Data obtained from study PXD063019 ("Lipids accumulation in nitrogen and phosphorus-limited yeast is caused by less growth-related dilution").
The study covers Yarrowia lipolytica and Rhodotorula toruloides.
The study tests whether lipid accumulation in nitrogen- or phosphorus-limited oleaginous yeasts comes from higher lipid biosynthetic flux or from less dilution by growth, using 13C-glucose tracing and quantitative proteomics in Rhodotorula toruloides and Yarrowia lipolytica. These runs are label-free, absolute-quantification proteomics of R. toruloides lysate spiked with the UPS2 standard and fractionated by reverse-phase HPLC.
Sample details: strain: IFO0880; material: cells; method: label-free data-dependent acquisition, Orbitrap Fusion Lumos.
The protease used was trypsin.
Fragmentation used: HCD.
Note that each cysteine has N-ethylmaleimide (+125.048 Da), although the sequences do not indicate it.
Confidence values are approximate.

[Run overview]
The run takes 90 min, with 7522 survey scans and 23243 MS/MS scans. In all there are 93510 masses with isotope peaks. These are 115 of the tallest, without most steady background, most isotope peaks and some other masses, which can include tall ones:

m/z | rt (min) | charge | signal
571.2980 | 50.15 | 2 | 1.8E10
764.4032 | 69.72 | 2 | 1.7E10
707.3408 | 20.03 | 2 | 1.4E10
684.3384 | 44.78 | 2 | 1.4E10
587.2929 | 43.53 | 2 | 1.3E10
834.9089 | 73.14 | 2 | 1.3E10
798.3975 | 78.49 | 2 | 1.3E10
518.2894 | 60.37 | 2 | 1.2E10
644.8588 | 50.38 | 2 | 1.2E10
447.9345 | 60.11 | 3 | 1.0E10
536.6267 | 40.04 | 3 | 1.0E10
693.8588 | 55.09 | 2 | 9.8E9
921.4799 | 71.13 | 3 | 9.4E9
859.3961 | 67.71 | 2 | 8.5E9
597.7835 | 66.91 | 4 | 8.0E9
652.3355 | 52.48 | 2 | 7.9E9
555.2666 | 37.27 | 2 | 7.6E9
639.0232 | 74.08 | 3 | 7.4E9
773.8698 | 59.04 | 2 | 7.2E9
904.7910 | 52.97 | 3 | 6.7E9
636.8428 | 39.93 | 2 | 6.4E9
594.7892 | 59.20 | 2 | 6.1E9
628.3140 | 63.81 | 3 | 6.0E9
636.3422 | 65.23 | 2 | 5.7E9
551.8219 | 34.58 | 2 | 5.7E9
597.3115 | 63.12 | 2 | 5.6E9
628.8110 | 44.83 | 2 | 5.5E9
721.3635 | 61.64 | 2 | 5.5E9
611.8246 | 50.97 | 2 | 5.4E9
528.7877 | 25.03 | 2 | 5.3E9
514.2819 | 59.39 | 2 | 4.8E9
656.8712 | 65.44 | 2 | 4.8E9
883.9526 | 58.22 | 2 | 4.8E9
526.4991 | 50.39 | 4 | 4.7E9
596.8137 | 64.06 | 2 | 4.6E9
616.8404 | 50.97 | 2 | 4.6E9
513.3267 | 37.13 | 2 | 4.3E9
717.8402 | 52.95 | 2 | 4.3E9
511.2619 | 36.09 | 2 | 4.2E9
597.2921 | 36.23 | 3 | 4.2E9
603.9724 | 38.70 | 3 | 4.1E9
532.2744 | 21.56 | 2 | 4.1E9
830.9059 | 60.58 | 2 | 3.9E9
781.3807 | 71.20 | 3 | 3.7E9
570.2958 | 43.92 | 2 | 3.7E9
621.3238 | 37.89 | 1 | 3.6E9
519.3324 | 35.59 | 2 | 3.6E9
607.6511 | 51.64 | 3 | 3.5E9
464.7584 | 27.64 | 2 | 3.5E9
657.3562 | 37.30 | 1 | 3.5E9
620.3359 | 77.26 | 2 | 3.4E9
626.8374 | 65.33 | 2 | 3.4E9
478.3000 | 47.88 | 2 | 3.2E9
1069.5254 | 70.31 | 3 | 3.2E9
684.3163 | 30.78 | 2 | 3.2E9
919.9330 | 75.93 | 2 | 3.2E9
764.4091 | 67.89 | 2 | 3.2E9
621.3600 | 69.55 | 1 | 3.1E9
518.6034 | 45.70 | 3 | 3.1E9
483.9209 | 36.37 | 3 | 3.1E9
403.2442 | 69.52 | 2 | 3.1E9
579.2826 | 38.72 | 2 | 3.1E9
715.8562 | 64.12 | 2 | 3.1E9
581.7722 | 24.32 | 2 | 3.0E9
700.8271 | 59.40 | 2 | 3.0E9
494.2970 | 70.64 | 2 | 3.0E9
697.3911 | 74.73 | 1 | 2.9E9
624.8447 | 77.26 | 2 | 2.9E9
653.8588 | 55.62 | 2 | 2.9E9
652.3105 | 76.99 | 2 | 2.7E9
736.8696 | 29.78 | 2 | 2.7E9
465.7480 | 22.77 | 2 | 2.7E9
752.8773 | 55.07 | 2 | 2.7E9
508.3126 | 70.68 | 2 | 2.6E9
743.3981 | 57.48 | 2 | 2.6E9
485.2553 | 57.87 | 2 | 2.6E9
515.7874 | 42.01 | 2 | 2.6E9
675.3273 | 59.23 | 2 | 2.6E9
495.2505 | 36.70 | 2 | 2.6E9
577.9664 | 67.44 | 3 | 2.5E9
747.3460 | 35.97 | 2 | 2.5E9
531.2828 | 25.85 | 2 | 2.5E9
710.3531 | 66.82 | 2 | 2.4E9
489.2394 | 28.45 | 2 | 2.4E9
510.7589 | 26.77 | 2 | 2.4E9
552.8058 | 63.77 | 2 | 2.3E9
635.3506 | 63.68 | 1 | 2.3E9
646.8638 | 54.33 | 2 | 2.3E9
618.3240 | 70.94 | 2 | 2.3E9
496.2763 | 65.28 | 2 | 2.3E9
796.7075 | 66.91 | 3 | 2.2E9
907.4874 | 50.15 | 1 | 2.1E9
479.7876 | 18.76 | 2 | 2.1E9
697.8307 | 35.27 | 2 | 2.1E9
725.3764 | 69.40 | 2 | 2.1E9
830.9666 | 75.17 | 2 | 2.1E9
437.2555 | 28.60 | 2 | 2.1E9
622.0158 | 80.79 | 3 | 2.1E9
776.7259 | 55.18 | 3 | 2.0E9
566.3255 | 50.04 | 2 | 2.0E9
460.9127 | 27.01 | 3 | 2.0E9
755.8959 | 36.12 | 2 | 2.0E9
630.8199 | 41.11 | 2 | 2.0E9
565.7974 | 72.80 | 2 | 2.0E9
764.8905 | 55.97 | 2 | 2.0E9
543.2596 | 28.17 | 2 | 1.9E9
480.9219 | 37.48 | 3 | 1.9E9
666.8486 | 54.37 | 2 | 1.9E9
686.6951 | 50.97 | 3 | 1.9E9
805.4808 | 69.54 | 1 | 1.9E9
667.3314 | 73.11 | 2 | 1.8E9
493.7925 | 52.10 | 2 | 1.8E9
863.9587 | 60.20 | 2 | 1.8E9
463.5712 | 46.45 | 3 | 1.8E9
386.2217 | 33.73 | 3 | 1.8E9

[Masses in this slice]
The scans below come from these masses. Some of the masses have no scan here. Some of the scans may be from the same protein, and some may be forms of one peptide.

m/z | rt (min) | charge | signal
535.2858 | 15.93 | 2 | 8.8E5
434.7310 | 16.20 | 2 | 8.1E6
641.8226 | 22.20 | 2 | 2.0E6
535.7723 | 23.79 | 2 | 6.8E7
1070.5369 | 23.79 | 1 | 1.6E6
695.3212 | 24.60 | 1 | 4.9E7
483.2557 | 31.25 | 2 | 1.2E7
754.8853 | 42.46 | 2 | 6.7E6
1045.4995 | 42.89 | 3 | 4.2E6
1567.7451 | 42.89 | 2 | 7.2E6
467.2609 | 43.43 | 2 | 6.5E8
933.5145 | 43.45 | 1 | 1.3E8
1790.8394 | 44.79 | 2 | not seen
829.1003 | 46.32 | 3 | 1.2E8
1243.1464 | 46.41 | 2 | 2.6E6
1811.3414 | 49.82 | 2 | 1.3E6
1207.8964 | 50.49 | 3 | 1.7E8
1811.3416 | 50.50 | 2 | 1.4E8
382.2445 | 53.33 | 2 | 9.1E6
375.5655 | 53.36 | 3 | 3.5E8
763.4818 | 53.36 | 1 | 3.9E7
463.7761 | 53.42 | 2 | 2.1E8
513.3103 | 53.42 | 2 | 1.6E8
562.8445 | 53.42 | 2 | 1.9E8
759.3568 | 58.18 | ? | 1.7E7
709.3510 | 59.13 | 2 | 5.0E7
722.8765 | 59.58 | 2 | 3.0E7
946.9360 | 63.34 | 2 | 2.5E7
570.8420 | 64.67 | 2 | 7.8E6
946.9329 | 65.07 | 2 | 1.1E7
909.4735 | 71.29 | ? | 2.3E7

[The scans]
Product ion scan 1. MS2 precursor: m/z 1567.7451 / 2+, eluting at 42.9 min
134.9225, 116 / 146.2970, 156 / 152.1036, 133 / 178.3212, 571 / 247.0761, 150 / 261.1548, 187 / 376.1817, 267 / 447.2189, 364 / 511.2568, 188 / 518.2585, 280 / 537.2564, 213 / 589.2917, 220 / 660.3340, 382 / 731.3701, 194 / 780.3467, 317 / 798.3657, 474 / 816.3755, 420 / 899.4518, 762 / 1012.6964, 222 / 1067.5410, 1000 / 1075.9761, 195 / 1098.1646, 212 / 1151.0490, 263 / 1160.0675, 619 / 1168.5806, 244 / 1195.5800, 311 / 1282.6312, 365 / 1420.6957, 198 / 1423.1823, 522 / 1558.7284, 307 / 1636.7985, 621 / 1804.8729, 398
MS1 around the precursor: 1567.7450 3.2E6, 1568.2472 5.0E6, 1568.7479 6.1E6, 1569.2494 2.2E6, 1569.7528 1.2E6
Marked peaks: y12 = 1067.5410, y10 = 899.4518, y18 = 1636.7985, y26^2+ = 1160.0675, y32^2+ = 1423.1823, b9-H2O = 798.3657, b9 = 816.3755, y20 = 1804.8729, y7 = 660.3340, y14 = 1282.6312, y4 = 447.2189, y27^2+ = 1195.5800, precursor-H2O^2+ = 1558.7284, y5 = 518.2585, y3 = 376.1817, y26-H2O^2+ = 1151.0490, y13 = 1168.5806, y6 = 589.2917, y8 = 731.3701, b6-H2O = 511.2568, y2 = 261.1548
Best hit: STTPAASEAPATASSPAPAADNTPAPAAAAAADNK
How sure: probable
Runners-up: n/a

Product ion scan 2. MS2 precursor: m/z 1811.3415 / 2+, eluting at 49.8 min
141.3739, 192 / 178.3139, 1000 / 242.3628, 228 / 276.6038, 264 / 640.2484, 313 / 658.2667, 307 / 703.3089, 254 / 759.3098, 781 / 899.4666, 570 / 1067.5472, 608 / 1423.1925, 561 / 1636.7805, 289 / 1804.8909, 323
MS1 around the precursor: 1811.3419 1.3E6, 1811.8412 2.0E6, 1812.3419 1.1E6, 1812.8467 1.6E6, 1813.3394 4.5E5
Against scan 1, the neutral mass is about 487.19 Da heavier. Shared peaks include that scan's y10, y12, y18, y20 and y32^2+.
Marked peaks: b8-H2O = 759.3098, y12 = 1067.5472, y10 = 899.4666, y32^2+ = 1423.1925, y20 = 1804.8909, b7-H2O = 658.2667, y18 = 1636.7805
Best hit: (+42.01)-STDAASTTPAASEAPATASSPAPAADNTPAPAAAAAADNK
How sure: possible
Runners-up: n/a

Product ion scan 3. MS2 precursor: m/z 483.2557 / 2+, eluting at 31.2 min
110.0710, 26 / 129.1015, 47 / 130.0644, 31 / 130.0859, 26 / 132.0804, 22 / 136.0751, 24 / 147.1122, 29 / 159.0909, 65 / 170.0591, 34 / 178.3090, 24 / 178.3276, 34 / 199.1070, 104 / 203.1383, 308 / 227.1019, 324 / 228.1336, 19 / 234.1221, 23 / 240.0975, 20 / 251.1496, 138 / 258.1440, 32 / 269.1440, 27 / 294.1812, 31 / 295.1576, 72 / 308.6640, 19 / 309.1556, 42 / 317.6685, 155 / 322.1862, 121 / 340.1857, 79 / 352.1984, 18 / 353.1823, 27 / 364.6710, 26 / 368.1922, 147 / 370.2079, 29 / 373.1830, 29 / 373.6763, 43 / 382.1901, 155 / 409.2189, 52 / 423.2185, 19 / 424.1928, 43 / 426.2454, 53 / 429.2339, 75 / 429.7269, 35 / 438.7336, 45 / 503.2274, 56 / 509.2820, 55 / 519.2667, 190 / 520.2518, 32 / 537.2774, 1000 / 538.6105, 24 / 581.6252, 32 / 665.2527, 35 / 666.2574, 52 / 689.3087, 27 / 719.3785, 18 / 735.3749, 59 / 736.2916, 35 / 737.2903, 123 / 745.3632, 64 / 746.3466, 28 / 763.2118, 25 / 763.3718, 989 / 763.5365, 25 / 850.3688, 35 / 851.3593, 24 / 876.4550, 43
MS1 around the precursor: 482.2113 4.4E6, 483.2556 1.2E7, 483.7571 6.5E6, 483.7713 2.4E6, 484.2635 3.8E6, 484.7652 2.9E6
Marked peaks: b5 = 537.2774, b7 = 763.3718, PE internal = 227.1019, y2 = 203.1383, b5-H2O = 519.2667, b7^2+ = 382.1901, b6^2+ = 317.6685, b2 = 251.1496, b3 = 322.1862, PE-CO internal = 199.1070, PEL internal = 340.1857, y4 = 429.2339, b7-H2O = 745.3632, a7 = 735.3749, a5 = 509.2820, b4 = 409.2189, b8^2+ = 438.7336, b7-NH3^2+ = 373.6763, b8 = 876.4550, HASQ internal = 424.1928, b6-NH3^2+ = 309.1556, b8-H2O^2+ = 429.7269, b5-NH3 = 520.2518, b7-H2O^2+ = 373.1830, b7-NH3 = 746.3466, b5^2+ = 269.1440, imm. H = 110.0710, b6-H2O^2+ = 308.6640
Best hit: IHASQPELA
How sure: confident
Runners-up: n/a

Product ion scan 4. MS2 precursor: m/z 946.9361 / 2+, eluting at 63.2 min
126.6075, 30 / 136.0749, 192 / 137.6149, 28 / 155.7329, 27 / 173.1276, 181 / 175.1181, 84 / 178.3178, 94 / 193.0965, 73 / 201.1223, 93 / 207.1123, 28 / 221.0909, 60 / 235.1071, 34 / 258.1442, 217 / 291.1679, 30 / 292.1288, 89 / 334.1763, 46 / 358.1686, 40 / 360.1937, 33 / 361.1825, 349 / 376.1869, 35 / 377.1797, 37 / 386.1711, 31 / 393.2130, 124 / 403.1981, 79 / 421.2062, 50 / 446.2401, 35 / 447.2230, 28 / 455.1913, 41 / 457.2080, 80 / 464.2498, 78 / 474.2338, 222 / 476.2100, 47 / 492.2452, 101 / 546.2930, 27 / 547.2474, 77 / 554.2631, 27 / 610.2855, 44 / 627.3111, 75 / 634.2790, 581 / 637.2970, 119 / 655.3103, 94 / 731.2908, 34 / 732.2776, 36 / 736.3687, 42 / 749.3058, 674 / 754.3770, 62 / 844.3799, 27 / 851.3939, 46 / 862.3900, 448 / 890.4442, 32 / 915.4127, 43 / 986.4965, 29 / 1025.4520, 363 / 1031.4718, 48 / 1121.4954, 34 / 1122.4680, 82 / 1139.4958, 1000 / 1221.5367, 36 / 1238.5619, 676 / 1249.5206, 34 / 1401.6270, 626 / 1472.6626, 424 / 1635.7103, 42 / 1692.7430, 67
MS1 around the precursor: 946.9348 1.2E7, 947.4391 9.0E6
Marked peaks: y10 = 1139.4958, y11 = 1238.5619, y7 = 749.3058, y12 = 1401.6270, y6 = 634.2790, y8 = 862.3900, y13 = 1472.6626, y9 = 1025.4520, y3 = 361.1825, b5-H2O = 474.2338, b3 = 258.1442, imm. Y = 136.0749, a2 = 173.1276, a4 = 393.2130, b6-H2O = 637.2970, b5 = 492.2452, b6 = 655.3103, b2 = 201.1223, GYA internal = 292.1288, y1 = 175.1181, y10-NH3 = 1122.4680, b4-H2O = 403.1981, a5 = 464.2498, y5 = 547.2474, a6 = 627.3111, GY-CO internal = 193.0965, y15 = 1692.7430, b7 = 754.3770, GY internal = 221.0909, b4 = 421.2062, y4 = 476.2100, LGY internal = 334.1763, b8-NH3 = 851.3939, b7-H2O = 736.3687, GYAY internal = 455.1913, YVN internal = 377.1797, y7-NH3 = 732.2776, y11-NH3 = 1221.5367, YA internal = 235.1071, y7-H2O = 731.2908, YA-CO internal = 207.1123, y8-H2O = 844.3799
Best hit: SLGYAYVNYLN(+0.98)SADGER
How sure: confident
Runners-up: n/a

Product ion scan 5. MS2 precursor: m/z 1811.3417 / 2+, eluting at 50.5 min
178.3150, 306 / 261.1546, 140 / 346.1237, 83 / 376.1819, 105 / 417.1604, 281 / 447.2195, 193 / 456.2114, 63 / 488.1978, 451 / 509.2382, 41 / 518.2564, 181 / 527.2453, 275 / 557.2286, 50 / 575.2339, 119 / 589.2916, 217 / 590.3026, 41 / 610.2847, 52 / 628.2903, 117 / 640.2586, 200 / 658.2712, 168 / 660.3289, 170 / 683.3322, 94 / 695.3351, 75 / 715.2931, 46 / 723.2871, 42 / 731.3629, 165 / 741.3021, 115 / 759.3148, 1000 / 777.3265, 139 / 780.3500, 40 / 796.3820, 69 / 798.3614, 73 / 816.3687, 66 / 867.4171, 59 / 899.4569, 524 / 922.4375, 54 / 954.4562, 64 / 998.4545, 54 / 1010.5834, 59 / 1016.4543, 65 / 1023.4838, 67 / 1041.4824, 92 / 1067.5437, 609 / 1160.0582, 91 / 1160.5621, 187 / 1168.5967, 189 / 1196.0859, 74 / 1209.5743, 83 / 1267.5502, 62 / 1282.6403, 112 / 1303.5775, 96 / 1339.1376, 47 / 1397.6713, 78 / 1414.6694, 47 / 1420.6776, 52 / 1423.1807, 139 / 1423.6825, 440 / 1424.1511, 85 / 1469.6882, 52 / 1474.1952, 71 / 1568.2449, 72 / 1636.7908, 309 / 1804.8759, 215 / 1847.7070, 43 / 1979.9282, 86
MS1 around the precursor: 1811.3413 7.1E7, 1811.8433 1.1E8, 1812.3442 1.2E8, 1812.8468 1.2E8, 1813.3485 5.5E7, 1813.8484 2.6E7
Relative to scan 1, this peptide measures about 487.19 Da heavier. The peaks in common include that scan's y10, y12, y13, y14, y18, y20, y26^2+ and y32^2+. Moved by the same mass: scan 1's b9 to 1303.5775 (b14 here).
Marked peaks: b8-H2O = 759.3148, y12 = 1067.5437, y10 = 899.4569, b5 = 488.1978, y32^2+ M+1 = 1423.6825, y18 = 1636.7908, b4 = 417.1604, PAASEA internal = 527.2453, y6 = 589.2916, y20 = 1804.8759, y4 = 447.2195, y13 = 1168.5967, y26^2+ M+1 = 1160.5621, y5 = 518.2564, y7 = 660.3289, b7-H2O = 658.2712, y8 = 731.3629, y2 = 261.1546, b8 = 777.3265, y32^2+ = 1423.1807, b6 = 575.2339, y14 = 1282.6403, y3 = 376.1819, b14 = 1303.5775, y26^2+ = 1160.0582, b3 = 346.1237, y15 = 1397.6713, b11 = 1016.4543, PAASE internal = 456.2114, b11-H2O = 998.4545, y30^2+ = 1339.1376, y32-NH3^2+ = 1414.6694
Best hit: (+42.01)-STDAASTTPAASEAPATASSPAPAADNTPAPAAAAAADNK
How sure: confident
Runners-up: n/a

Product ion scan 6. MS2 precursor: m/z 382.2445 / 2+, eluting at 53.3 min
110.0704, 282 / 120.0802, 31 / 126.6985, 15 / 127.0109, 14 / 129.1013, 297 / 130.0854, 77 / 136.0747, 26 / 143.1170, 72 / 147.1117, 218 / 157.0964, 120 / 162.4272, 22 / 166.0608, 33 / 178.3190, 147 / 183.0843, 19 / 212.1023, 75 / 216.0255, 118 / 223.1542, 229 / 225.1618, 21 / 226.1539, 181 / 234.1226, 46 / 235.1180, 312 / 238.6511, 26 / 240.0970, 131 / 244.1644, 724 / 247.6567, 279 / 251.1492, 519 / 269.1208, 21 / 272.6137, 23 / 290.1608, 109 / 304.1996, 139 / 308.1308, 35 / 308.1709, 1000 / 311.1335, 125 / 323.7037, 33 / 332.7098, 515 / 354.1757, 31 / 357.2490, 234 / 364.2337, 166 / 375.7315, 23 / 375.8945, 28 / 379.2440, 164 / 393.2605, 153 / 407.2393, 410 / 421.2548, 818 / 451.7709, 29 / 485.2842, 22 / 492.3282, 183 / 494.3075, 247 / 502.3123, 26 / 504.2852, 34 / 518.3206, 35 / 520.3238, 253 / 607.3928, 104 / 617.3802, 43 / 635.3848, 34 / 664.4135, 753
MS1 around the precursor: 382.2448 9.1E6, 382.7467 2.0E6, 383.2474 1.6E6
Marked peaks: GIH internal = 308.1709, GIHI internal = 421.2548, y6 = 664.4135, y2 = 244.1644, IH internal = 251.1492, y6^2+ = 332.7098, b4 = 407.2393, a2 = 129.1013, imm. H = 110.0704, y4^2+ = 247.6567, b5 = 520.3238, y4 = 494.3075, y3 = 357.2490, IH-CO internal = 223.1542, y1 = 147.1117, a5 = 492.3282, y2-H2O = 226.1539, IHI internal = 364.2337, a4 = 379.2440, y5^2+ = 304.1996, b2 = 157.0964, y5 = 607.3928, y1-NH3 = 130.0854, b6 = 617.3802, b5-H2O = 502.3123
Best hit: VGIHIPK
How sure: confident
Runners-up: n/a

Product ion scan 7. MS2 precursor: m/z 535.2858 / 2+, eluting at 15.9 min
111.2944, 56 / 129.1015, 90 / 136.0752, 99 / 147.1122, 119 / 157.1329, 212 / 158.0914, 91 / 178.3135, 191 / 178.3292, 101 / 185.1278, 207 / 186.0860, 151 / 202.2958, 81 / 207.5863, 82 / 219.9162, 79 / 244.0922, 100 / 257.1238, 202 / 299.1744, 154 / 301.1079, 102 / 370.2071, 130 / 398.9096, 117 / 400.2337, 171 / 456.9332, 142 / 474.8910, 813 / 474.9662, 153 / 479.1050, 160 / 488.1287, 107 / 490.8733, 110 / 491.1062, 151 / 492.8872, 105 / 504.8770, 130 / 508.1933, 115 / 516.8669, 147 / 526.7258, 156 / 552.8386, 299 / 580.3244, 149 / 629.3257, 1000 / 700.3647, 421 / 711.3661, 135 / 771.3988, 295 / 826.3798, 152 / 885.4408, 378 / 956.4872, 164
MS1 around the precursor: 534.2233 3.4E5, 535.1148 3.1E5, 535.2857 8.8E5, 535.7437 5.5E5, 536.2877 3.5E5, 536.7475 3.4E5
Marked peaks: y5 = 629.3257, y6 = 700.3647, y8 = 885.4408, y7 = 771.3988, a2 = 157.1329, b2 = 185.1278, ANA internal = 257.1238, y9 = 956.4872, b3 = 299.1744, b4 = 370.2071, y1 = 147.1122, y1-H2O = 129.1015
Best hit: LANAAPQEQK
How sure: confident
Runners-up: n/a

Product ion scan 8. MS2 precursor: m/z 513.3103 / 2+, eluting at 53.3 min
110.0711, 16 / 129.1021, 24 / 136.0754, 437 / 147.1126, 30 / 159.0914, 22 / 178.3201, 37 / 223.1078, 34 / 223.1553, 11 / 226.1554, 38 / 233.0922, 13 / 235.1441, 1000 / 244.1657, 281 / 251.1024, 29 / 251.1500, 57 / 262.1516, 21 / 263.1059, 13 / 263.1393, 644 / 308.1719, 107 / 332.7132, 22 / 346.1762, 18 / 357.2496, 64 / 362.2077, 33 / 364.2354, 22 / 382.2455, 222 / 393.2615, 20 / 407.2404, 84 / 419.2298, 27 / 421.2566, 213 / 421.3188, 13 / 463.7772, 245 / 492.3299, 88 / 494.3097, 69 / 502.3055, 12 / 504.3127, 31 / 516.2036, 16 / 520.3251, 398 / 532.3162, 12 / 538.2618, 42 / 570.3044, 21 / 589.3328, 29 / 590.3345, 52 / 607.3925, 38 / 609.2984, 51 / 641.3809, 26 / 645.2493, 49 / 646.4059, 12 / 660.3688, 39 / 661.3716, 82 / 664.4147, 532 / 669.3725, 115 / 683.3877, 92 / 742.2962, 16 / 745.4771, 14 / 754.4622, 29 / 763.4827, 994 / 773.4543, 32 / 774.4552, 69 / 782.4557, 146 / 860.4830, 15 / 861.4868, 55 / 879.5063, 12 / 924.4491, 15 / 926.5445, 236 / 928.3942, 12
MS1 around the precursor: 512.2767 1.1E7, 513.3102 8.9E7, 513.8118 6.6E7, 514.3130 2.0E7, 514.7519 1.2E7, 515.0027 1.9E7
Compared with scan 6, this peptide measures about 262.13 Da heavier. The peaks in common include that scan's y1, y2, y3, y4, y5, y6 and y6^2+. Moved by the same mass: scan 6's b2 to 419.2298 (b4 here), b4 to 669.3725 (b6 here), b5 to 782.4557 (b7 here), b6 to 879.5063 (b8 here).
Marked peaks: a2 = 235.1441, y7 = 763.4827, b2 = 263.1393, y6 = 664.4147, imm. Y = 136.0754, y2 = 244.1657, y8^2+ = 463.7772, y8 = 926.5445, y7^2+ = 382.2455, GIHI internal = 421.2566, b7 = 782.4557, b6 = 669.3725, GIH internal = 308.1719, VGIH internal = 407.2404, y4 = 494.3097, y3 = 357.2496, IH internal = 251.1500, y5 = 607.3925, y2-H2O = 226.1554, b3 = 362.2077, y1 = 147.1126, a7 = 754.4622, b4 = 419.2298, a6 = 641.3809, y1-H2O = 129.1021, IHI internal = 364.2354, y6^2+ = 332.7132, imm. H = 110.0711, b5 = 532.3162, b8 = 879.5063, IH-CO internal = 223.1553
Best hit: VYVGIHIPK
How sure: confident
Runners-up: n/a

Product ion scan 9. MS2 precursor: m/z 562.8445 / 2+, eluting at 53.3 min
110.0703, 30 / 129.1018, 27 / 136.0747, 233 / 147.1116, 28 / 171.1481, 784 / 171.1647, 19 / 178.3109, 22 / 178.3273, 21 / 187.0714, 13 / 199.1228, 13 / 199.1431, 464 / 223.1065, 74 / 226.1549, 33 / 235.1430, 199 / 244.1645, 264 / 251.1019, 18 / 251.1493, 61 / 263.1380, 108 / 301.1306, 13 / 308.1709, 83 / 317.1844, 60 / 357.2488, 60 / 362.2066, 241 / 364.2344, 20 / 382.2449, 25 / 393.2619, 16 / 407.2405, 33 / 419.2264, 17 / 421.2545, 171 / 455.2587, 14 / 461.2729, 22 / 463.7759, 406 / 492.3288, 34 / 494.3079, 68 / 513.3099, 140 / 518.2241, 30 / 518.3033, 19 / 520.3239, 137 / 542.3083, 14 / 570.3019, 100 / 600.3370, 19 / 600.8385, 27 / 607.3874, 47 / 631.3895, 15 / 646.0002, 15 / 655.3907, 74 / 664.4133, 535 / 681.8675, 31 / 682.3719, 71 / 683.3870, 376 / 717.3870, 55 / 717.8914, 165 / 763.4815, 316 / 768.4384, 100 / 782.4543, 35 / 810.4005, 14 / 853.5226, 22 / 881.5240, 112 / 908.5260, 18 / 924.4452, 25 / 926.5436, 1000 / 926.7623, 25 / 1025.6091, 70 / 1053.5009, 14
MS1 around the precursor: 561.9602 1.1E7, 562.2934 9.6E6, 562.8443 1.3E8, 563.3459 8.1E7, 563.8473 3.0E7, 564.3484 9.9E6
Against scan 8, the neutral mass is about 99.07 Da heavier. The two peak together, so the shorter may have broken off the longer in the ion source. Recurring here: scan 8's y3, y4, y5, y6, y7, y7^2+, y8 and y8^2+. Shifted by that mass: scan 8's b2 to 362.2066 (b3 here), b3 to 461.2729 (b4 here), b6 to 768.4384 (b7 here), b7 to 881.5240 (b8 here).
Marked peaks: y8 = 926.5436, a2 = 171.1481, y6 = 664.4133, b2 = 199.1431, y8^2+ = 463.7759, y7 = 763.4815, y2 = 244.1645, b3 = 362.2066, imm. Y = 136.0747, VY-CO internal = 235.1430, GIHI internal = 421.2545, y9^2+ = 513.3099, b8 = 881.5240, VY internal = 263.1380, b7 = 768.4384, GIH internal = 308.1709, y9 = 1025.6091, y4 = 494.3079, IH internal = 251.1493, y3 = 357.2488, y5 = 607.3874, VGIH internal = 407.2405, y2-H2O = 226.1549, imm. H = 110.0703, y1 = 147.1116, y1-H2O = 129.1018, y7^2+ = 382.2449, a8 = 853.5226, b4 = 461.2729, IHI internal = 364.2344, VYVG internal = 419.2264, y8-NH3^2+ = 455.2587
Best hit: VVYVGIHIPK
How sure: confident
Runners-up: n/a

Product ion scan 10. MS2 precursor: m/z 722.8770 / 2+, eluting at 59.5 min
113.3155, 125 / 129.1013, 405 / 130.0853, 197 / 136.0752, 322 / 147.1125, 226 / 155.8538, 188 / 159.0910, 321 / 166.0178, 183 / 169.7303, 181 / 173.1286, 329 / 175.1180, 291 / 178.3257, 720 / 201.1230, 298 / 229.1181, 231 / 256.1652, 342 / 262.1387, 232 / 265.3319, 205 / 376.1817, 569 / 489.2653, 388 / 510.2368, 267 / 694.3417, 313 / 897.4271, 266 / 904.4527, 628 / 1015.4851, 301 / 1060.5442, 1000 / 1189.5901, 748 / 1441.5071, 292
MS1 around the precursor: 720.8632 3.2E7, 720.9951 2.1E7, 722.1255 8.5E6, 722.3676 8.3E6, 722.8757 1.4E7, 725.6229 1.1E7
Marked peaks: y10 = 1060.5442, y11 = 1189.5901, y8 = 904.4527, y3 = 376.1817, y1-H2O = 129.1013, y4 = 489.2653, b3 = 256.1652, y2 = 262.1387, y1 = 147.1125, y1-NH3 = 130.0853
Best hit: AAIEGVNGMLLNDK
How sure: confident
Runners-up: n/a

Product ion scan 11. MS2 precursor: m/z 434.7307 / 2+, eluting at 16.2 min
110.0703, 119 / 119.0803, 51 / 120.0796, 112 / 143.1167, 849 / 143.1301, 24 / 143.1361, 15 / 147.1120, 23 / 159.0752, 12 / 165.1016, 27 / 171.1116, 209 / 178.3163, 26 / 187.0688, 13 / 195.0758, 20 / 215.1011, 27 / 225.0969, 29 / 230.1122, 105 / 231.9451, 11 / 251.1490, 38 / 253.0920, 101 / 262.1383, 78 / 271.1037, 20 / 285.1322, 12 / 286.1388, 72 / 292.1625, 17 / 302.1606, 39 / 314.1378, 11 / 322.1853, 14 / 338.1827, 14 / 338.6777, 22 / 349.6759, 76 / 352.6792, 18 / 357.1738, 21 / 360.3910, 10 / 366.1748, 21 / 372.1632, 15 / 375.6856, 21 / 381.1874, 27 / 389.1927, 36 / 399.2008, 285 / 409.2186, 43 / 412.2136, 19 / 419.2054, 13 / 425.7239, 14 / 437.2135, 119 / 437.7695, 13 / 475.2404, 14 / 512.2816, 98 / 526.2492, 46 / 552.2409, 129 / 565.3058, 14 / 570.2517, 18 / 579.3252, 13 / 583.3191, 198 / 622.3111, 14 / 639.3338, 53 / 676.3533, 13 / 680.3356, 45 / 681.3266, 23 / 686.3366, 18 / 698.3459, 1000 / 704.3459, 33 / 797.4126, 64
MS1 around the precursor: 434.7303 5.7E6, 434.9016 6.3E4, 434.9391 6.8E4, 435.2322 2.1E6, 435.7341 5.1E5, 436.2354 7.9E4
Marked peaks: y6 = 698.3459, a2 = 143.1167, y3 = 399.2008, b2 = 171.1116, y5 = 583.3191, DALH internal = 437.2135, imm. H = 110.0703, HD internal = 253.0920, y4 = 512.2816, y2 = 262.1383, y6^2+ = 349.6759, b3 = 286.1388, y7 = 797.4126, y6-H2O = 680.3356, LH internal = 251.1490, HD-CO internal = 225.0969, y3-H2O = 381.1874, VD internal = 215.1011, y6-NH3 = 681.3266, y1 = 147.1120, b4 = 357.1738, LHD internal = 366.1748, y5^2+ = 292.1625, precursor-H2O^2+ = 425.7239, ALH internal = 322.1853, y5-H2O = 565.3058, DA internal = 187.0688, DA-CO internal = 159.0752
Best hit: AVDALHDK
How sure: probable
Runners-up: n/a

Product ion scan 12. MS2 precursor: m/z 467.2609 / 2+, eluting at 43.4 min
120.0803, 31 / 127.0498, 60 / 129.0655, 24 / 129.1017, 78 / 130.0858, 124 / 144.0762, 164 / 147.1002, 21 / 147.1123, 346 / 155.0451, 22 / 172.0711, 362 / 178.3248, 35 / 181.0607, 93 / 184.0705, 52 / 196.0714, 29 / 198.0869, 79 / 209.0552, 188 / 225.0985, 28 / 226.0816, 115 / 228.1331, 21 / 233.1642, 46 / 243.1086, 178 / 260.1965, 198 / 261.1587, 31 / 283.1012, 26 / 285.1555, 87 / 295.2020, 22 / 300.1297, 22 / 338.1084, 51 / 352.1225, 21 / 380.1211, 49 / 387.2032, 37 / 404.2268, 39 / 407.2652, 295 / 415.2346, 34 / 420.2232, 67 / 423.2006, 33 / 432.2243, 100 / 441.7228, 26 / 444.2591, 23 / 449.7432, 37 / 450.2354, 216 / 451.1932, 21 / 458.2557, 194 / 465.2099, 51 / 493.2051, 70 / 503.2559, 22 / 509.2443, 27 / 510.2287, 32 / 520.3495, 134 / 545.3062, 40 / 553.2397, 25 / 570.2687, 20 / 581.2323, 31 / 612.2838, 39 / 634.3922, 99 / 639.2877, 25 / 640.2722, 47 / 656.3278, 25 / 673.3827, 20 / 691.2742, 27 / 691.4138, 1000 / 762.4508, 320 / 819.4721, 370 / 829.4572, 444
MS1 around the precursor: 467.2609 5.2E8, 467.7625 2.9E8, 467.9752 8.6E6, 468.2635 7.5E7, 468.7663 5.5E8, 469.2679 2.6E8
Marked peaks: y6 = 691.4138, y8 = 819.4721, b2 = 172.0711, y1 = 147.1123, y7 = 762.4508, y3 = 407.2652, y2 = 260.1965, precursor-H2O^2+ = 458.2557, b3 = 243.1086, a2 = 144.0762, y4 = 520.3495, y1-NH3 = 130.0858, b3-NH3 = 226.0816, GNIF internal = 432.2243, y5 = 634.3922, GNI internal = 285.1555, y1-H2O = 129.1017, IF-CO internal = 233.1642, b6-NH3 = 510.2287, IF internal = 261.1587, imm. F = 120.0803, b3-H2O = 225.0985, b6-H2O = 509.2443, b4-NH3 = 283.1012, GA internal = 129.0655, b2-NH3 = 155.0451, b4 = 300.1297, NI internal = 228.1331
Best hit: NGAGNIFIK
How sure: confident
Runners-up: n/a

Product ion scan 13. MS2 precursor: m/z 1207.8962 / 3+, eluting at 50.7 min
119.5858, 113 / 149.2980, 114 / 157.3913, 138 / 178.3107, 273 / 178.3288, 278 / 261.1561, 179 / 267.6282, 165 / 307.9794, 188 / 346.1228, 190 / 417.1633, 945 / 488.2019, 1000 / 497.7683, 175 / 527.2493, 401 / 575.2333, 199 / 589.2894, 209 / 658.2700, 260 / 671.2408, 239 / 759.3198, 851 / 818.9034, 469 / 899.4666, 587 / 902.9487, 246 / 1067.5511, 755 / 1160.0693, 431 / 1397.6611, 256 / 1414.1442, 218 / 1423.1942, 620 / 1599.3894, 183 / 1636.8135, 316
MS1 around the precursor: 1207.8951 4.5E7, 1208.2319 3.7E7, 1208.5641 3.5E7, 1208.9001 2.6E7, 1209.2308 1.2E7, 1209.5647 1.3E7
The same neutral mass as scan 5, in a different charge state and at about the same time. Recurring here: scan 5's y2, y6, y10, y12, y15, y18, y26^2+ and y32^2+.
Marked peaks: b5 = 488.2019, b4 = 417.1633, b8-H2O = 759.3198, y12 = 1067.5511, y32^2+ = 1423.1942, y10 = 899.4666, y18^2+ = 818.9034, y26^2+ = 1160.0693, PAASEA internal = 527.2493, y18 = 1636.8135, b7-H2O = 658.2700, y15 = 1397.6611, y20^2+ = 902.9487, y6 = 589.2894, b6 = 575.2333, b3 = 346.1228, y2 = 261.1561
Best hit: (+42.01)-STDAASTTPAASEAPATASSPAPAADNTPAPAAAAAADNK
How sure: probable
Runners-up: n/a

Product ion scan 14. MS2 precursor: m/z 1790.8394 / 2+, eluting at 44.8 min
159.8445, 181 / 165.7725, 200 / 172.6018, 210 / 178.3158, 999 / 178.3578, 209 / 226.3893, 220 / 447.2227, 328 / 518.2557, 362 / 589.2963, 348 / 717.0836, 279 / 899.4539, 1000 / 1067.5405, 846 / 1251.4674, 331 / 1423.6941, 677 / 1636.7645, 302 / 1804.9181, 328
Marked peaks: y10 = 899.4539, y12 = 1067.5405, y5 = 518.2557, y6 = 589.2963, y4 = 447.2227, y20 = 1804.9181, y18 = 1636.7645
Best hit: STDAASTTPAASEAPATASSPAPAADNTPAPAAAAAADNK picked at isotope +1
How sure: possible
Runners-up: n/a

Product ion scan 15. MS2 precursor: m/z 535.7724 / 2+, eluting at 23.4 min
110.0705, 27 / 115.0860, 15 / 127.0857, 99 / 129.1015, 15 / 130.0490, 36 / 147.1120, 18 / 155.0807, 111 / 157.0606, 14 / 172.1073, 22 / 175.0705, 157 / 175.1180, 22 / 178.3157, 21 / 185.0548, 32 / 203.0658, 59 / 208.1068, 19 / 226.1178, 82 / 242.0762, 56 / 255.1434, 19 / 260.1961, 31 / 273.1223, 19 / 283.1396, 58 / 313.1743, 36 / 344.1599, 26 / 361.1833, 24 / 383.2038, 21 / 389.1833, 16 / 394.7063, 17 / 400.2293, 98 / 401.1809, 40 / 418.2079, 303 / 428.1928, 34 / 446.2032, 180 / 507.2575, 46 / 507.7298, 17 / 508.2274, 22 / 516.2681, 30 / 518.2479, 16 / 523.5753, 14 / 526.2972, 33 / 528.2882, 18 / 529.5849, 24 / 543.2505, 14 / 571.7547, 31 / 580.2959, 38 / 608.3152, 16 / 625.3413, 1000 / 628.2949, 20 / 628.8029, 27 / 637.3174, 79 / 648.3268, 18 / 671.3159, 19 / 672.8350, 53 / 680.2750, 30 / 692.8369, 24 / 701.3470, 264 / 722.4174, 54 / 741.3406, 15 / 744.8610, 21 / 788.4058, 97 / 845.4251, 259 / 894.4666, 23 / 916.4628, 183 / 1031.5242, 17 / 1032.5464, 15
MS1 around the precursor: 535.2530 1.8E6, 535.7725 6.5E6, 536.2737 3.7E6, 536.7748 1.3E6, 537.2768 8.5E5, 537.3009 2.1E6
Marked peaks: y6 = 625.3413, a5 = 418.2079, y8 = 845.4251, y9 = 916.4628, b5 = 446.2032, b2 = 155.0807, a2 = 127.0857, y4 = 400.2293, y7 = 788.4058, b3 = 226.1178, b4 = 283.1396, y10^2+ = 507.2575, y6^2+ = 313.1743, b5-H2O = 428.1928, y1 = 175.1180, y4-NH3 = 383.2038, a4 = 255.1434, b7 = 671.3159, b3-H2O = 208.1068, y5 = 528.2882, y7^2+ = 394.7063, YPQ internal = 389.1833, y6-NH3 = 608.3152, b6 = 543.2505
Best hit: GPAGYPQPGAR
How sure: confident
Runners-up: n/a

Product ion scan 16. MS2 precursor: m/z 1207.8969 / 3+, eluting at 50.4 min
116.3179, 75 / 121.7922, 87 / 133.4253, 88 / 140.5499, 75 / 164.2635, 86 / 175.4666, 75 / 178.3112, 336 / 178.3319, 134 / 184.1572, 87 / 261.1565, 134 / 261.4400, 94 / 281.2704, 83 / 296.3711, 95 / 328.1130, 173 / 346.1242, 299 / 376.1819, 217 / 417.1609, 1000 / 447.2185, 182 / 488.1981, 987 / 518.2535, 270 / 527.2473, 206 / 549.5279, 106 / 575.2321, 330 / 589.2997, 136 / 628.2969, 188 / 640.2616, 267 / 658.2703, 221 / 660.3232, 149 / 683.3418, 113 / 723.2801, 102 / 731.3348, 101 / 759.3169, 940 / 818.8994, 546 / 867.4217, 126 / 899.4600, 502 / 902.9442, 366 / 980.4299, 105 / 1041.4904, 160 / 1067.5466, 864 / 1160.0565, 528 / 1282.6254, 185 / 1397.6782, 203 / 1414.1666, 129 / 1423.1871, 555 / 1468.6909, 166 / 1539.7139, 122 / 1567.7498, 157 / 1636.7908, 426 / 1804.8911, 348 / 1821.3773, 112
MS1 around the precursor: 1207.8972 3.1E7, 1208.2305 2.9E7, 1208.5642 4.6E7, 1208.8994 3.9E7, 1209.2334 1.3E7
Same neutral mass as scan 5, at another charge and at about the same time. Shared peaks include that scan's y10, y12, y14, y15, y18, y20, y26^2+ and y32^2+.
Marked peaks: b4 = 417.1609, b5 = 488.1981, b8-H2O = 759.3169, y12 = 1067.5466, y32^2+ = 1423.1871, y18^2+ = 818.8994, y26^2+ = 1160.0565, y10 = 899.4600, y18 = 1636.7908, y20^2+ = 902.9442, y20 = 1804.8911, b6 = 575.2321, b3 = 346.1242, y5 = 518.2535, b7-H2O = 658.2703, y3 = 376.1819, PAASEA internal = 527.2473, y15 = 1397.6782, y14 = 1282.6254, y4 = 447.2185, b3-H2O = 328.1130, y16 = 1468.6909, y35^2+ = 1567.7498, y7 = 660.3232, y6 = 589.2997, y2 = 261.1565, y32-H2O^2+ = 1414.1666, y17 = 1539.7139
Best hit: (+42.01)-STDAASTTPAASEAPATASSPAPAADNTPAPAAAAAADNK
How sure: confident
Runners-up: n/a

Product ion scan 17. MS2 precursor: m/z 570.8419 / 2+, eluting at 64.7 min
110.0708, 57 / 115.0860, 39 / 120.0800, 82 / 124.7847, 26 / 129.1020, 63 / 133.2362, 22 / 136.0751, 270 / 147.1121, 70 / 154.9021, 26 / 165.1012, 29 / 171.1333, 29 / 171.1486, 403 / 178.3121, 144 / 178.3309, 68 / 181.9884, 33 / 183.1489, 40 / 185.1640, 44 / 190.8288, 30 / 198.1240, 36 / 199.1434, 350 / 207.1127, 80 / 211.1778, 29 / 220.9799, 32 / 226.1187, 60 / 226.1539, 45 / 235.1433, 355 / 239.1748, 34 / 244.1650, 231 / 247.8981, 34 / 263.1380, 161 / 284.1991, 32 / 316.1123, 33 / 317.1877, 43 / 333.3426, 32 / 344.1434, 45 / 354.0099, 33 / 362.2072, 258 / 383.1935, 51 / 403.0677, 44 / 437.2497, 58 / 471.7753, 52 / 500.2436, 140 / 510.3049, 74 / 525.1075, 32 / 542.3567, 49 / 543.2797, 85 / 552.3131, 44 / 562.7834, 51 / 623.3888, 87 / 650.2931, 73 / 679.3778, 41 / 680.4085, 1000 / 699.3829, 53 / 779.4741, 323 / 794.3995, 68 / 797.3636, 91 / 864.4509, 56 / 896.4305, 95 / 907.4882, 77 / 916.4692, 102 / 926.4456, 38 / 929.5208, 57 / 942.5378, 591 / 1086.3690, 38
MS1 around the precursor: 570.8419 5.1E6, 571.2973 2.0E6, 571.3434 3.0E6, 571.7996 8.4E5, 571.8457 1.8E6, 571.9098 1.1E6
Against scan 9, the neutral mass is about 15.99 Da heavier. The peaks in common include scan 9's b2, b3, y1 and y2. Shifted by that mass: that scan's y4 to 510.3049, y5 to 623.3888, y6 to 680.4085, y7 to 779.4741, y8 to 942.5378.
Marked peaks: y6 = 680.4085, y8 = 942.5378, a2 = 171.1486, VY-CO internal = 235.1433, b2 = 199.1434, y7 = 779.4741, imm. Y = 136.0751, b3 = 362.2072, y2 = 244.1650, VY internal = 263.1380, y5 = 623.3888, y4 = 510.3049, y1 = 147.1121, y1-H2O = 129.1020, GIH(+15.99)I internal = 437.2497, imm. H = 110.0708, y8^2+ = 471.7753, y2-H2O = 226.1539
Best hit: VVYVGIH(+15.99)IPK
How sure: likely
Runners-up: n/a

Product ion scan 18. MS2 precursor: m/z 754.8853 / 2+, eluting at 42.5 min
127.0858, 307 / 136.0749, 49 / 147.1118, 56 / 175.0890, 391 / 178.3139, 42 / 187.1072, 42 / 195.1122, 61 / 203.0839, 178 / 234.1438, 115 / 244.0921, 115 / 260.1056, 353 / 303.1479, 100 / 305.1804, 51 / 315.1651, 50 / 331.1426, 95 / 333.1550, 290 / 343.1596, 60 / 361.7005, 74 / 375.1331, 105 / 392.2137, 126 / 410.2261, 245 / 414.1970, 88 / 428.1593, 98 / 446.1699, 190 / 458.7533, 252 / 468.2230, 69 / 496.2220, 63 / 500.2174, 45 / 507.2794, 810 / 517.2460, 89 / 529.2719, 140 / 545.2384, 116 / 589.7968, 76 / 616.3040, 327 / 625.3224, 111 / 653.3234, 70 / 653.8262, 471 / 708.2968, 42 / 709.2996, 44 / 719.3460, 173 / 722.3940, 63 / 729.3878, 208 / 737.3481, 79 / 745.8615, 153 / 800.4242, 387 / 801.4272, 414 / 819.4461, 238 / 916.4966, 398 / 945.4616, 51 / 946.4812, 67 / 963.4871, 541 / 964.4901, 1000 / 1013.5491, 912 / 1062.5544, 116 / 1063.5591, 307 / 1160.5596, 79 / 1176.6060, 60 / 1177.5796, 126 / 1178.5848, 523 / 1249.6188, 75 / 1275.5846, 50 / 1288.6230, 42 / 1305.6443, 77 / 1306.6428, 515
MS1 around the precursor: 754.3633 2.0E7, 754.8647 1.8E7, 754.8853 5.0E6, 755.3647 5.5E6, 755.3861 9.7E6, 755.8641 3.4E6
Marked peaks: y11 = 1013.5491, y11^2+ = 507.2794, y10 = 916.4966, b3 = 333.1550, y10^2+ = 458.7533, y9^2+ = 410.2261, y9 = 819.4461, y8^2+ = 361.7005, a4 = 468.2230, b4 = 496.2220, y8 = 722.3940, y12 = 1176.6060, imm. Y = 136.0749
Best hit: FGQYPPPPPGAAGPR
How sure: probable
Runners-up: n/a

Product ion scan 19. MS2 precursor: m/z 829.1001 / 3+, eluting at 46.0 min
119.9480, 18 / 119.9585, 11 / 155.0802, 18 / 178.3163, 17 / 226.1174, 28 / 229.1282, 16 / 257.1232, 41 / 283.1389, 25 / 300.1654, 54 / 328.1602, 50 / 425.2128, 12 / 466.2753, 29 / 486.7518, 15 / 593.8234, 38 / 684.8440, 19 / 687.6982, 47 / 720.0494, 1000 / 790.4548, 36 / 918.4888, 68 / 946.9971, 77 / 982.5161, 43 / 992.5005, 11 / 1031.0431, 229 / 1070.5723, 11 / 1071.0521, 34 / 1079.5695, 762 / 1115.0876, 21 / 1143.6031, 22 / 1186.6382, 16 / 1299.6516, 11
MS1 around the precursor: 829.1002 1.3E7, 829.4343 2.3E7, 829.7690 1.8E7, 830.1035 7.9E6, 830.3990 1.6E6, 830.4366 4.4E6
Marked peaks: y23^2+ = 1079.5695, y22^2+ = 1031.0431, y20^2+ = 946.9971, y19^2+ = 918.4888, a5 = 300.1654, b5 = 328.1602, y21^2+ = 982.5161, b4 = 257.1232, y12^2+ = 593.8234, y8 = 790.4548, y23-NH3^2+ = 1071.0521, y4 = 466.2753, QP internal = 226.1174, PGQ internal = 283.1389, y25^2+ = 1143.6031, y24^2+ = 1115.0876, GP internal = 155.0802, y12 = 1186.6382, a4 = 229.1282, b6 = 425.2128, b16 = 1299.6516
Best hit: GAAGAPPAGPGGRPGQPPAMPAGVPPPR
How sure: probable
Runners-up: n/a

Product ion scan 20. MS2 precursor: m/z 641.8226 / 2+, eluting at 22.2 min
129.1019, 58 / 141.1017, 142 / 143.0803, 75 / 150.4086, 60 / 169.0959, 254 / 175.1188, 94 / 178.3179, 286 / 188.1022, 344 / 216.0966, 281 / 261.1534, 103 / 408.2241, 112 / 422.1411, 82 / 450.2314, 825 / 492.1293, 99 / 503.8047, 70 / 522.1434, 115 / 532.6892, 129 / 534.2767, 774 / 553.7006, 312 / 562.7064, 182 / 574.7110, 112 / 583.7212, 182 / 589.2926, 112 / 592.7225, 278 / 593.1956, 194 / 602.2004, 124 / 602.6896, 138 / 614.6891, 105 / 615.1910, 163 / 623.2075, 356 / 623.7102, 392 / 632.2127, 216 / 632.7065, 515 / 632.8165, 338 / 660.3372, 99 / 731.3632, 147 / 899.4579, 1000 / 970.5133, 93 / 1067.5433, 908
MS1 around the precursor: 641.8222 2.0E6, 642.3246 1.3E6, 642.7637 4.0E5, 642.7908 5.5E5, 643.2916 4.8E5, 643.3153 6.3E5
Relative to scan 1, the neutral mass is about 1851.85 Da lighter. The peaks in common include that scan's y2, y6, y7, y8, y10 and y12.
Marked peaks: y10 = 899.4579, y12 = 1067.5433, y10^2+ = 450.2314, y12^2+ = 534.2767, a2 = 188.1022, precursor-H2O^2+ = 632.8165, b2 = 216.0966, PA internal = 169.0959, y8 = 731.3632, PA-CO internal = 141.1017, y6 = 589.2926, PAPAA internal = 408.2241, y2 = 261.1534, y7 = 660.3372, AA internal = 143.0803, y1-H2O = 129.1019
Best hit: NTPAPAAAAAADNK
How sure: confident
Runners-up: n/a

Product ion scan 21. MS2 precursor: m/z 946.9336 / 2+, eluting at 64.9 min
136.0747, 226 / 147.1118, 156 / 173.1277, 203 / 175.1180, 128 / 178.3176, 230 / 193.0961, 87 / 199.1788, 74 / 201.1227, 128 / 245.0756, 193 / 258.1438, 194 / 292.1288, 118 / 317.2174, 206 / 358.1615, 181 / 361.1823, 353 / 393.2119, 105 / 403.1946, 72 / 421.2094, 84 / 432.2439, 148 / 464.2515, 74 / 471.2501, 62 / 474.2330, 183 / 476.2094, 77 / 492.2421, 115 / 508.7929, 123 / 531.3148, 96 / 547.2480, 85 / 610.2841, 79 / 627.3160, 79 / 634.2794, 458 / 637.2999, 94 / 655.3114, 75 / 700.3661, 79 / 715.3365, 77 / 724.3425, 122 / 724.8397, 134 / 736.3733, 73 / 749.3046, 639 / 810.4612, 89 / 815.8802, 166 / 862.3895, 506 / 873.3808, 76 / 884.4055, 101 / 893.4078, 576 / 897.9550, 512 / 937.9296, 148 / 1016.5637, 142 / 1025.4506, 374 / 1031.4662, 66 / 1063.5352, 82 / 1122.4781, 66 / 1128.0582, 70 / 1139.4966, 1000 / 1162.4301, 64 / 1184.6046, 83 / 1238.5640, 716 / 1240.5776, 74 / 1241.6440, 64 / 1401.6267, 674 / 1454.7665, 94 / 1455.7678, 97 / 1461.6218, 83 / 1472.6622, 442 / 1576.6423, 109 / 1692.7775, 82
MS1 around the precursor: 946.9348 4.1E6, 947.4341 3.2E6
The same precursor as scan 4, but 2 min later. The peaks in common include scan 4's y6, y7, y8, y9, y10, y11, y12 and y13.
Marked peaks: y10 = 1139.4966, y11 = 1238.5640, y12 = 1401.6267, y7 = 749.3046, y8 = 862.3895, y6 = 634.2794, y13 = 1472.6622, y9 = 1025.4506, y3 = 361.1823, imm. Y = 136.0747, a2 = 173.1277, b3 = 258.1438, b5-H2O = 474.2330, precursor-H2O^2+ = 937.9296, b2 = 201.1227, y1 = 175.1180, GYA internal = 292.1288, b5 = 492.2421, a4 = 393.2119, b6-H2O = 637.2999, y5 = 547.2480, b4 = 421.2094, a6 = 627.3160, y4 = 476.2094, b6 = 655.3114, a5 = 464.2515, b7-H2O = 736.3733, b4-H2O = 403.1946, y10-NH3 = 1122.4781
Best hit: SLGYAYVNYLN(+0.98)SADGER
How sure: confident
Runners-up: n/a

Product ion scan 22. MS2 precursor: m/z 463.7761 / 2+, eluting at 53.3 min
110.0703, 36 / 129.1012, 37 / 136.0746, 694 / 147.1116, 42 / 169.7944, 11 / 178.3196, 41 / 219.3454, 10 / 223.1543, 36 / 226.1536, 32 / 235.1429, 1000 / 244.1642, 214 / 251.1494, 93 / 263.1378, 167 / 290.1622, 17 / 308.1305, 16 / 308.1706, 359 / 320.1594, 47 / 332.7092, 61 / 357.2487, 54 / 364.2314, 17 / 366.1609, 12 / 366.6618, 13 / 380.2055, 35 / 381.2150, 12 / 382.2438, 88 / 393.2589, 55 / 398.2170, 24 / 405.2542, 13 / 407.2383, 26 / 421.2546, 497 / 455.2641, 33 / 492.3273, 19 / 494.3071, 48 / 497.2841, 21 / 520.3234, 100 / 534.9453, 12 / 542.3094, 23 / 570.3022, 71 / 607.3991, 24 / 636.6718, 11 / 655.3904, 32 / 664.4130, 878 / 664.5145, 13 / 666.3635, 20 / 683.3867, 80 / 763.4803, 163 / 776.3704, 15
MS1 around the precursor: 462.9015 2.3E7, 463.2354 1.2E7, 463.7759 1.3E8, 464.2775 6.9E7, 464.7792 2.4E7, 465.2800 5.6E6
Against scan 8, the neutral mass is about 99.07 Da lighter. The two peak together, so the shorter may have broken off the longer in the ion source. Shared peaks include scan 8's y1, y2, y3, y4, y6, y6^2+, y7 and y7^2+. Moved by the same mass: scan 8's b3 to 263.1378 (b2 here), b4 to 320.1594 (b3 here), b6 to 570.3022 (b5 here), b7 to 683.3867 (b6 here).
Marked peaks: a2 = 235.1429, y6 = 664.4130, imm. Y = 136.0746, GIHI internal = 421.2546, GIH internal = 308.1706, y2 = 244.1642, b2 = 263.1378, y7 = 763.4803, IH internal = 251.1494, y7^2+ = 382.2438, b6 = 683.3867, b5 = 570.3022, y6^2+ = 332.7092, y3 = 357.2487, y4 = 494.3071, b3 = 320.1594, y1 = 147.1116, y1-H2O = 129.1012, imm. H = 110.0703, IH-CO internal = 223.1543, precursor-NH3^2+ = 455.2641, y2-H2O = 226.1536, a6 = 655.3904, VGIH internal = 407.2383, a5 = 542.3094, IHI internal = 364.2314
Best hit: YVGIHIPK
How sure: confident
Runners-up: n/a

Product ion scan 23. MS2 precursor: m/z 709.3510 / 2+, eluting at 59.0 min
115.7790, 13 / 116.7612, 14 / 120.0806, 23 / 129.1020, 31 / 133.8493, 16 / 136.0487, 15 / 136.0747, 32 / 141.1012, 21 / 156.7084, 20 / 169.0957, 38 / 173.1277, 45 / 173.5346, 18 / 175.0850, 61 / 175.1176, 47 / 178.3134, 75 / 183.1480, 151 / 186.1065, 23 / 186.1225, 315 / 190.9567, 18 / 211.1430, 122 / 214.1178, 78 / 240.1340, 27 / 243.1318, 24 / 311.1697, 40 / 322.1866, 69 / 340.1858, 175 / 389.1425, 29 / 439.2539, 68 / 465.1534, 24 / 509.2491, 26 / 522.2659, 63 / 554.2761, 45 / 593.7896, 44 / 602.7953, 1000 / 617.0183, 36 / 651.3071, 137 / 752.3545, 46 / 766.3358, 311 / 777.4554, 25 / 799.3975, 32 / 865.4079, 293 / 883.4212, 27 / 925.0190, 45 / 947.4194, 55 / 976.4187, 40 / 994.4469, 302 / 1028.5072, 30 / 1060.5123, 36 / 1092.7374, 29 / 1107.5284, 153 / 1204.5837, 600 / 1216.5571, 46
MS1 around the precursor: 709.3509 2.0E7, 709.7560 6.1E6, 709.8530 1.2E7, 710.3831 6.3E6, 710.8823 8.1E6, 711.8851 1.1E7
Marked peaks: y10^2+ = 602.7953, y10 = 1204.5837, a2 = 186.1225, y6 = 766.3358, y8 = 994.4469, y7 = 865.4079, PLE internal = 340.1858, y9 = 1107.5284, PL-CO internal = 183.1480, y5 = 651.3071, PL internal = 211.1430, b2 = 214.1178, y2 = 322.1866, VPLE internal = 439.2539, y4 = 522.2659, y1 = 175.1176, y10-H2O^2+ = 593.7896, b3 = 311.1697, LE internal = 243.1318, imm. F = 120.0806
Best hit: NVPLEVDEAEFR
How sure: confident
Runners-up: n/a

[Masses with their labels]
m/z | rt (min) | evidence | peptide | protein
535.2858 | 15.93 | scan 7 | LANAAPQEQK | Polyadenylate-binding protein (A0A2T0A8G4)
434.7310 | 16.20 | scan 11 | AVDALHDK | Polyadenylate-binding protein (A0A2T0A8G4)
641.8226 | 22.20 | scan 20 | NTPAPAAAAAADNK | Polyadenylate-binding protein (A0A2T0A8G4)
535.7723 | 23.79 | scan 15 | GPAGYPQPGAR | Polyadenylate-binding protein (A0A2T0A8G4)
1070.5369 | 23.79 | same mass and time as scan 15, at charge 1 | GPAGYPQPGAR | Polyadenylate-binding protein (A0A2T0A8G4)
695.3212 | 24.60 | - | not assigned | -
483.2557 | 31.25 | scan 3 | IHASQPELA | Polyadenylate-binding protein (A0A2T0A8G4)
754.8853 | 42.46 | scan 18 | FGQYPPPPPGAAGPR | Polyadenylate-binding protein (A0A2T0A8G4)
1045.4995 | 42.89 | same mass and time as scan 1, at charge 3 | STTPAASEAPATASSPAPAADNTPAPAAAAAADNK | Polyadenylate-binding protein (A0A2T0A8G4)
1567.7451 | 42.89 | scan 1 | STTPAASEAPATASSPAPAADNTPAPAAAAAADNK | Polyadenylate-binding protein (A0A2T0A8G4)
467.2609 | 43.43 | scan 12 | NGAGNIFIK | Polyadenylate-binding protein (A0A2T0A8G4)
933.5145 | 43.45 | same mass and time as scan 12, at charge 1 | NGAGNIFIK | Polyadenylate-binding protein (A0A2T0A8G4)
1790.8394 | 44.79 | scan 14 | STDAASTTPAASEAPATASSPAPAADNTPAPAAAAAADNK picked at isotope +1 (uncertain) | Polyadenylate-binding protein (A0A2T0A8G4), if the peptide is right
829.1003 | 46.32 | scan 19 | GAAGAPPAGPGGRPGQPPAMPAGVPPPR | Polyadenylate-binding protein (A0A2T0A8G4)
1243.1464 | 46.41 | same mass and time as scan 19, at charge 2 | GAAGAPPAGPGGRPGQPPAMPAGVPPPR | Polyadenylate-binding protein (A0A2T0A8G4)
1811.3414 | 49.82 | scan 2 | (+42.01)-STDAASTTPAASEAPATASSPAPAADNTPAPAAAAAADNK (uncertain) | Polyadenylate-binding protein (A0A2T0A8G4), if the peptide is right
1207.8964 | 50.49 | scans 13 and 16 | (+42.01)-STDAASTTPAASEAPATASSPAPAADNTPAPAAAAAADNK | Polyadenylate-binding protein (A0A2T0A8G4)
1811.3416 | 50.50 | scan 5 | (+42.01)-STDAASTTPAASEAPATASSPAPAADNTPAPAAAAAADNK | Polyadenylate-binding protein (A0A2T0A8G4)
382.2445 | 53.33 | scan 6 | VGIHIPK | Polyadenylate-binding protein (A0A2T0A8G4)
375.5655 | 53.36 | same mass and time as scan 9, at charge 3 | VVYVGIHIPK | Polyadenylate-binding protein (A0A2T0A8G4)
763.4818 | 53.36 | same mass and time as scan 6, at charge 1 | VGIHIPK | Polyadenylate-binding protein (A0A2T0A8G4)
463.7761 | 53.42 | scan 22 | YVGIHIPK | Polyadenylate-binding protein (A0A2T0A8G4)
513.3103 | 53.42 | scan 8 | VYVGIHIPK | Polyadenylate-binding protein (A0A2T0A8G4)
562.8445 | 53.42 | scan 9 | VVYVGIHIPK | Polyadenylate-binding protein (A0A2T0A8G4)
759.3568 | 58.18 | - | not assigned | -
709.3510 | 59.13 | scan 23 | NVPLEVDEAEFR | Polyadenylate-binding protein (A0A2T0A8G4)
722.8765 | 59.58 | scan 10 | AAIEGVNGMLLNDK | Polyadenylate-binding protein (A0A2T0A8G4)
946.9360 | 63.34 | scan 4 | SLGYAYVNYLN(+0.98)SADGER | Polyadenylate-binding protein (A0A2T0A8G4)
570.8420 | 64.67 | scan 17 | VVYVGIH(+15.99)IPK (uncertain) | Polyadenylate-binding protein (A0A2T0A8G4), if the peptide is right
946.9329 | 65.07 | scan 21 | SLGYAYVNYLN(+0.98)SADGER | Polyadenylate-binding protein (A0A2T0A8G4)
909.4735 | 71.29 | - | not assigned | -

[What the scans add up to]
- Scans 1, 3, 4, 5, 6, 7, 8, 9, 10, 11, 12, 13, 15, 16, 18, 19, 20, 21, 22 and 23: 17 peptides of Polyadenylate-binding protein (AAT19DRAFT_14549, A0A2T0A8G4). These scans cover residues 2-41, 113-129, 158-166, 216-239, 260-271, 310-317, 477-487, 524-566, 619-628 and 639-647 of its 715 residues. Scans 2, 14 and 17 may belong here too.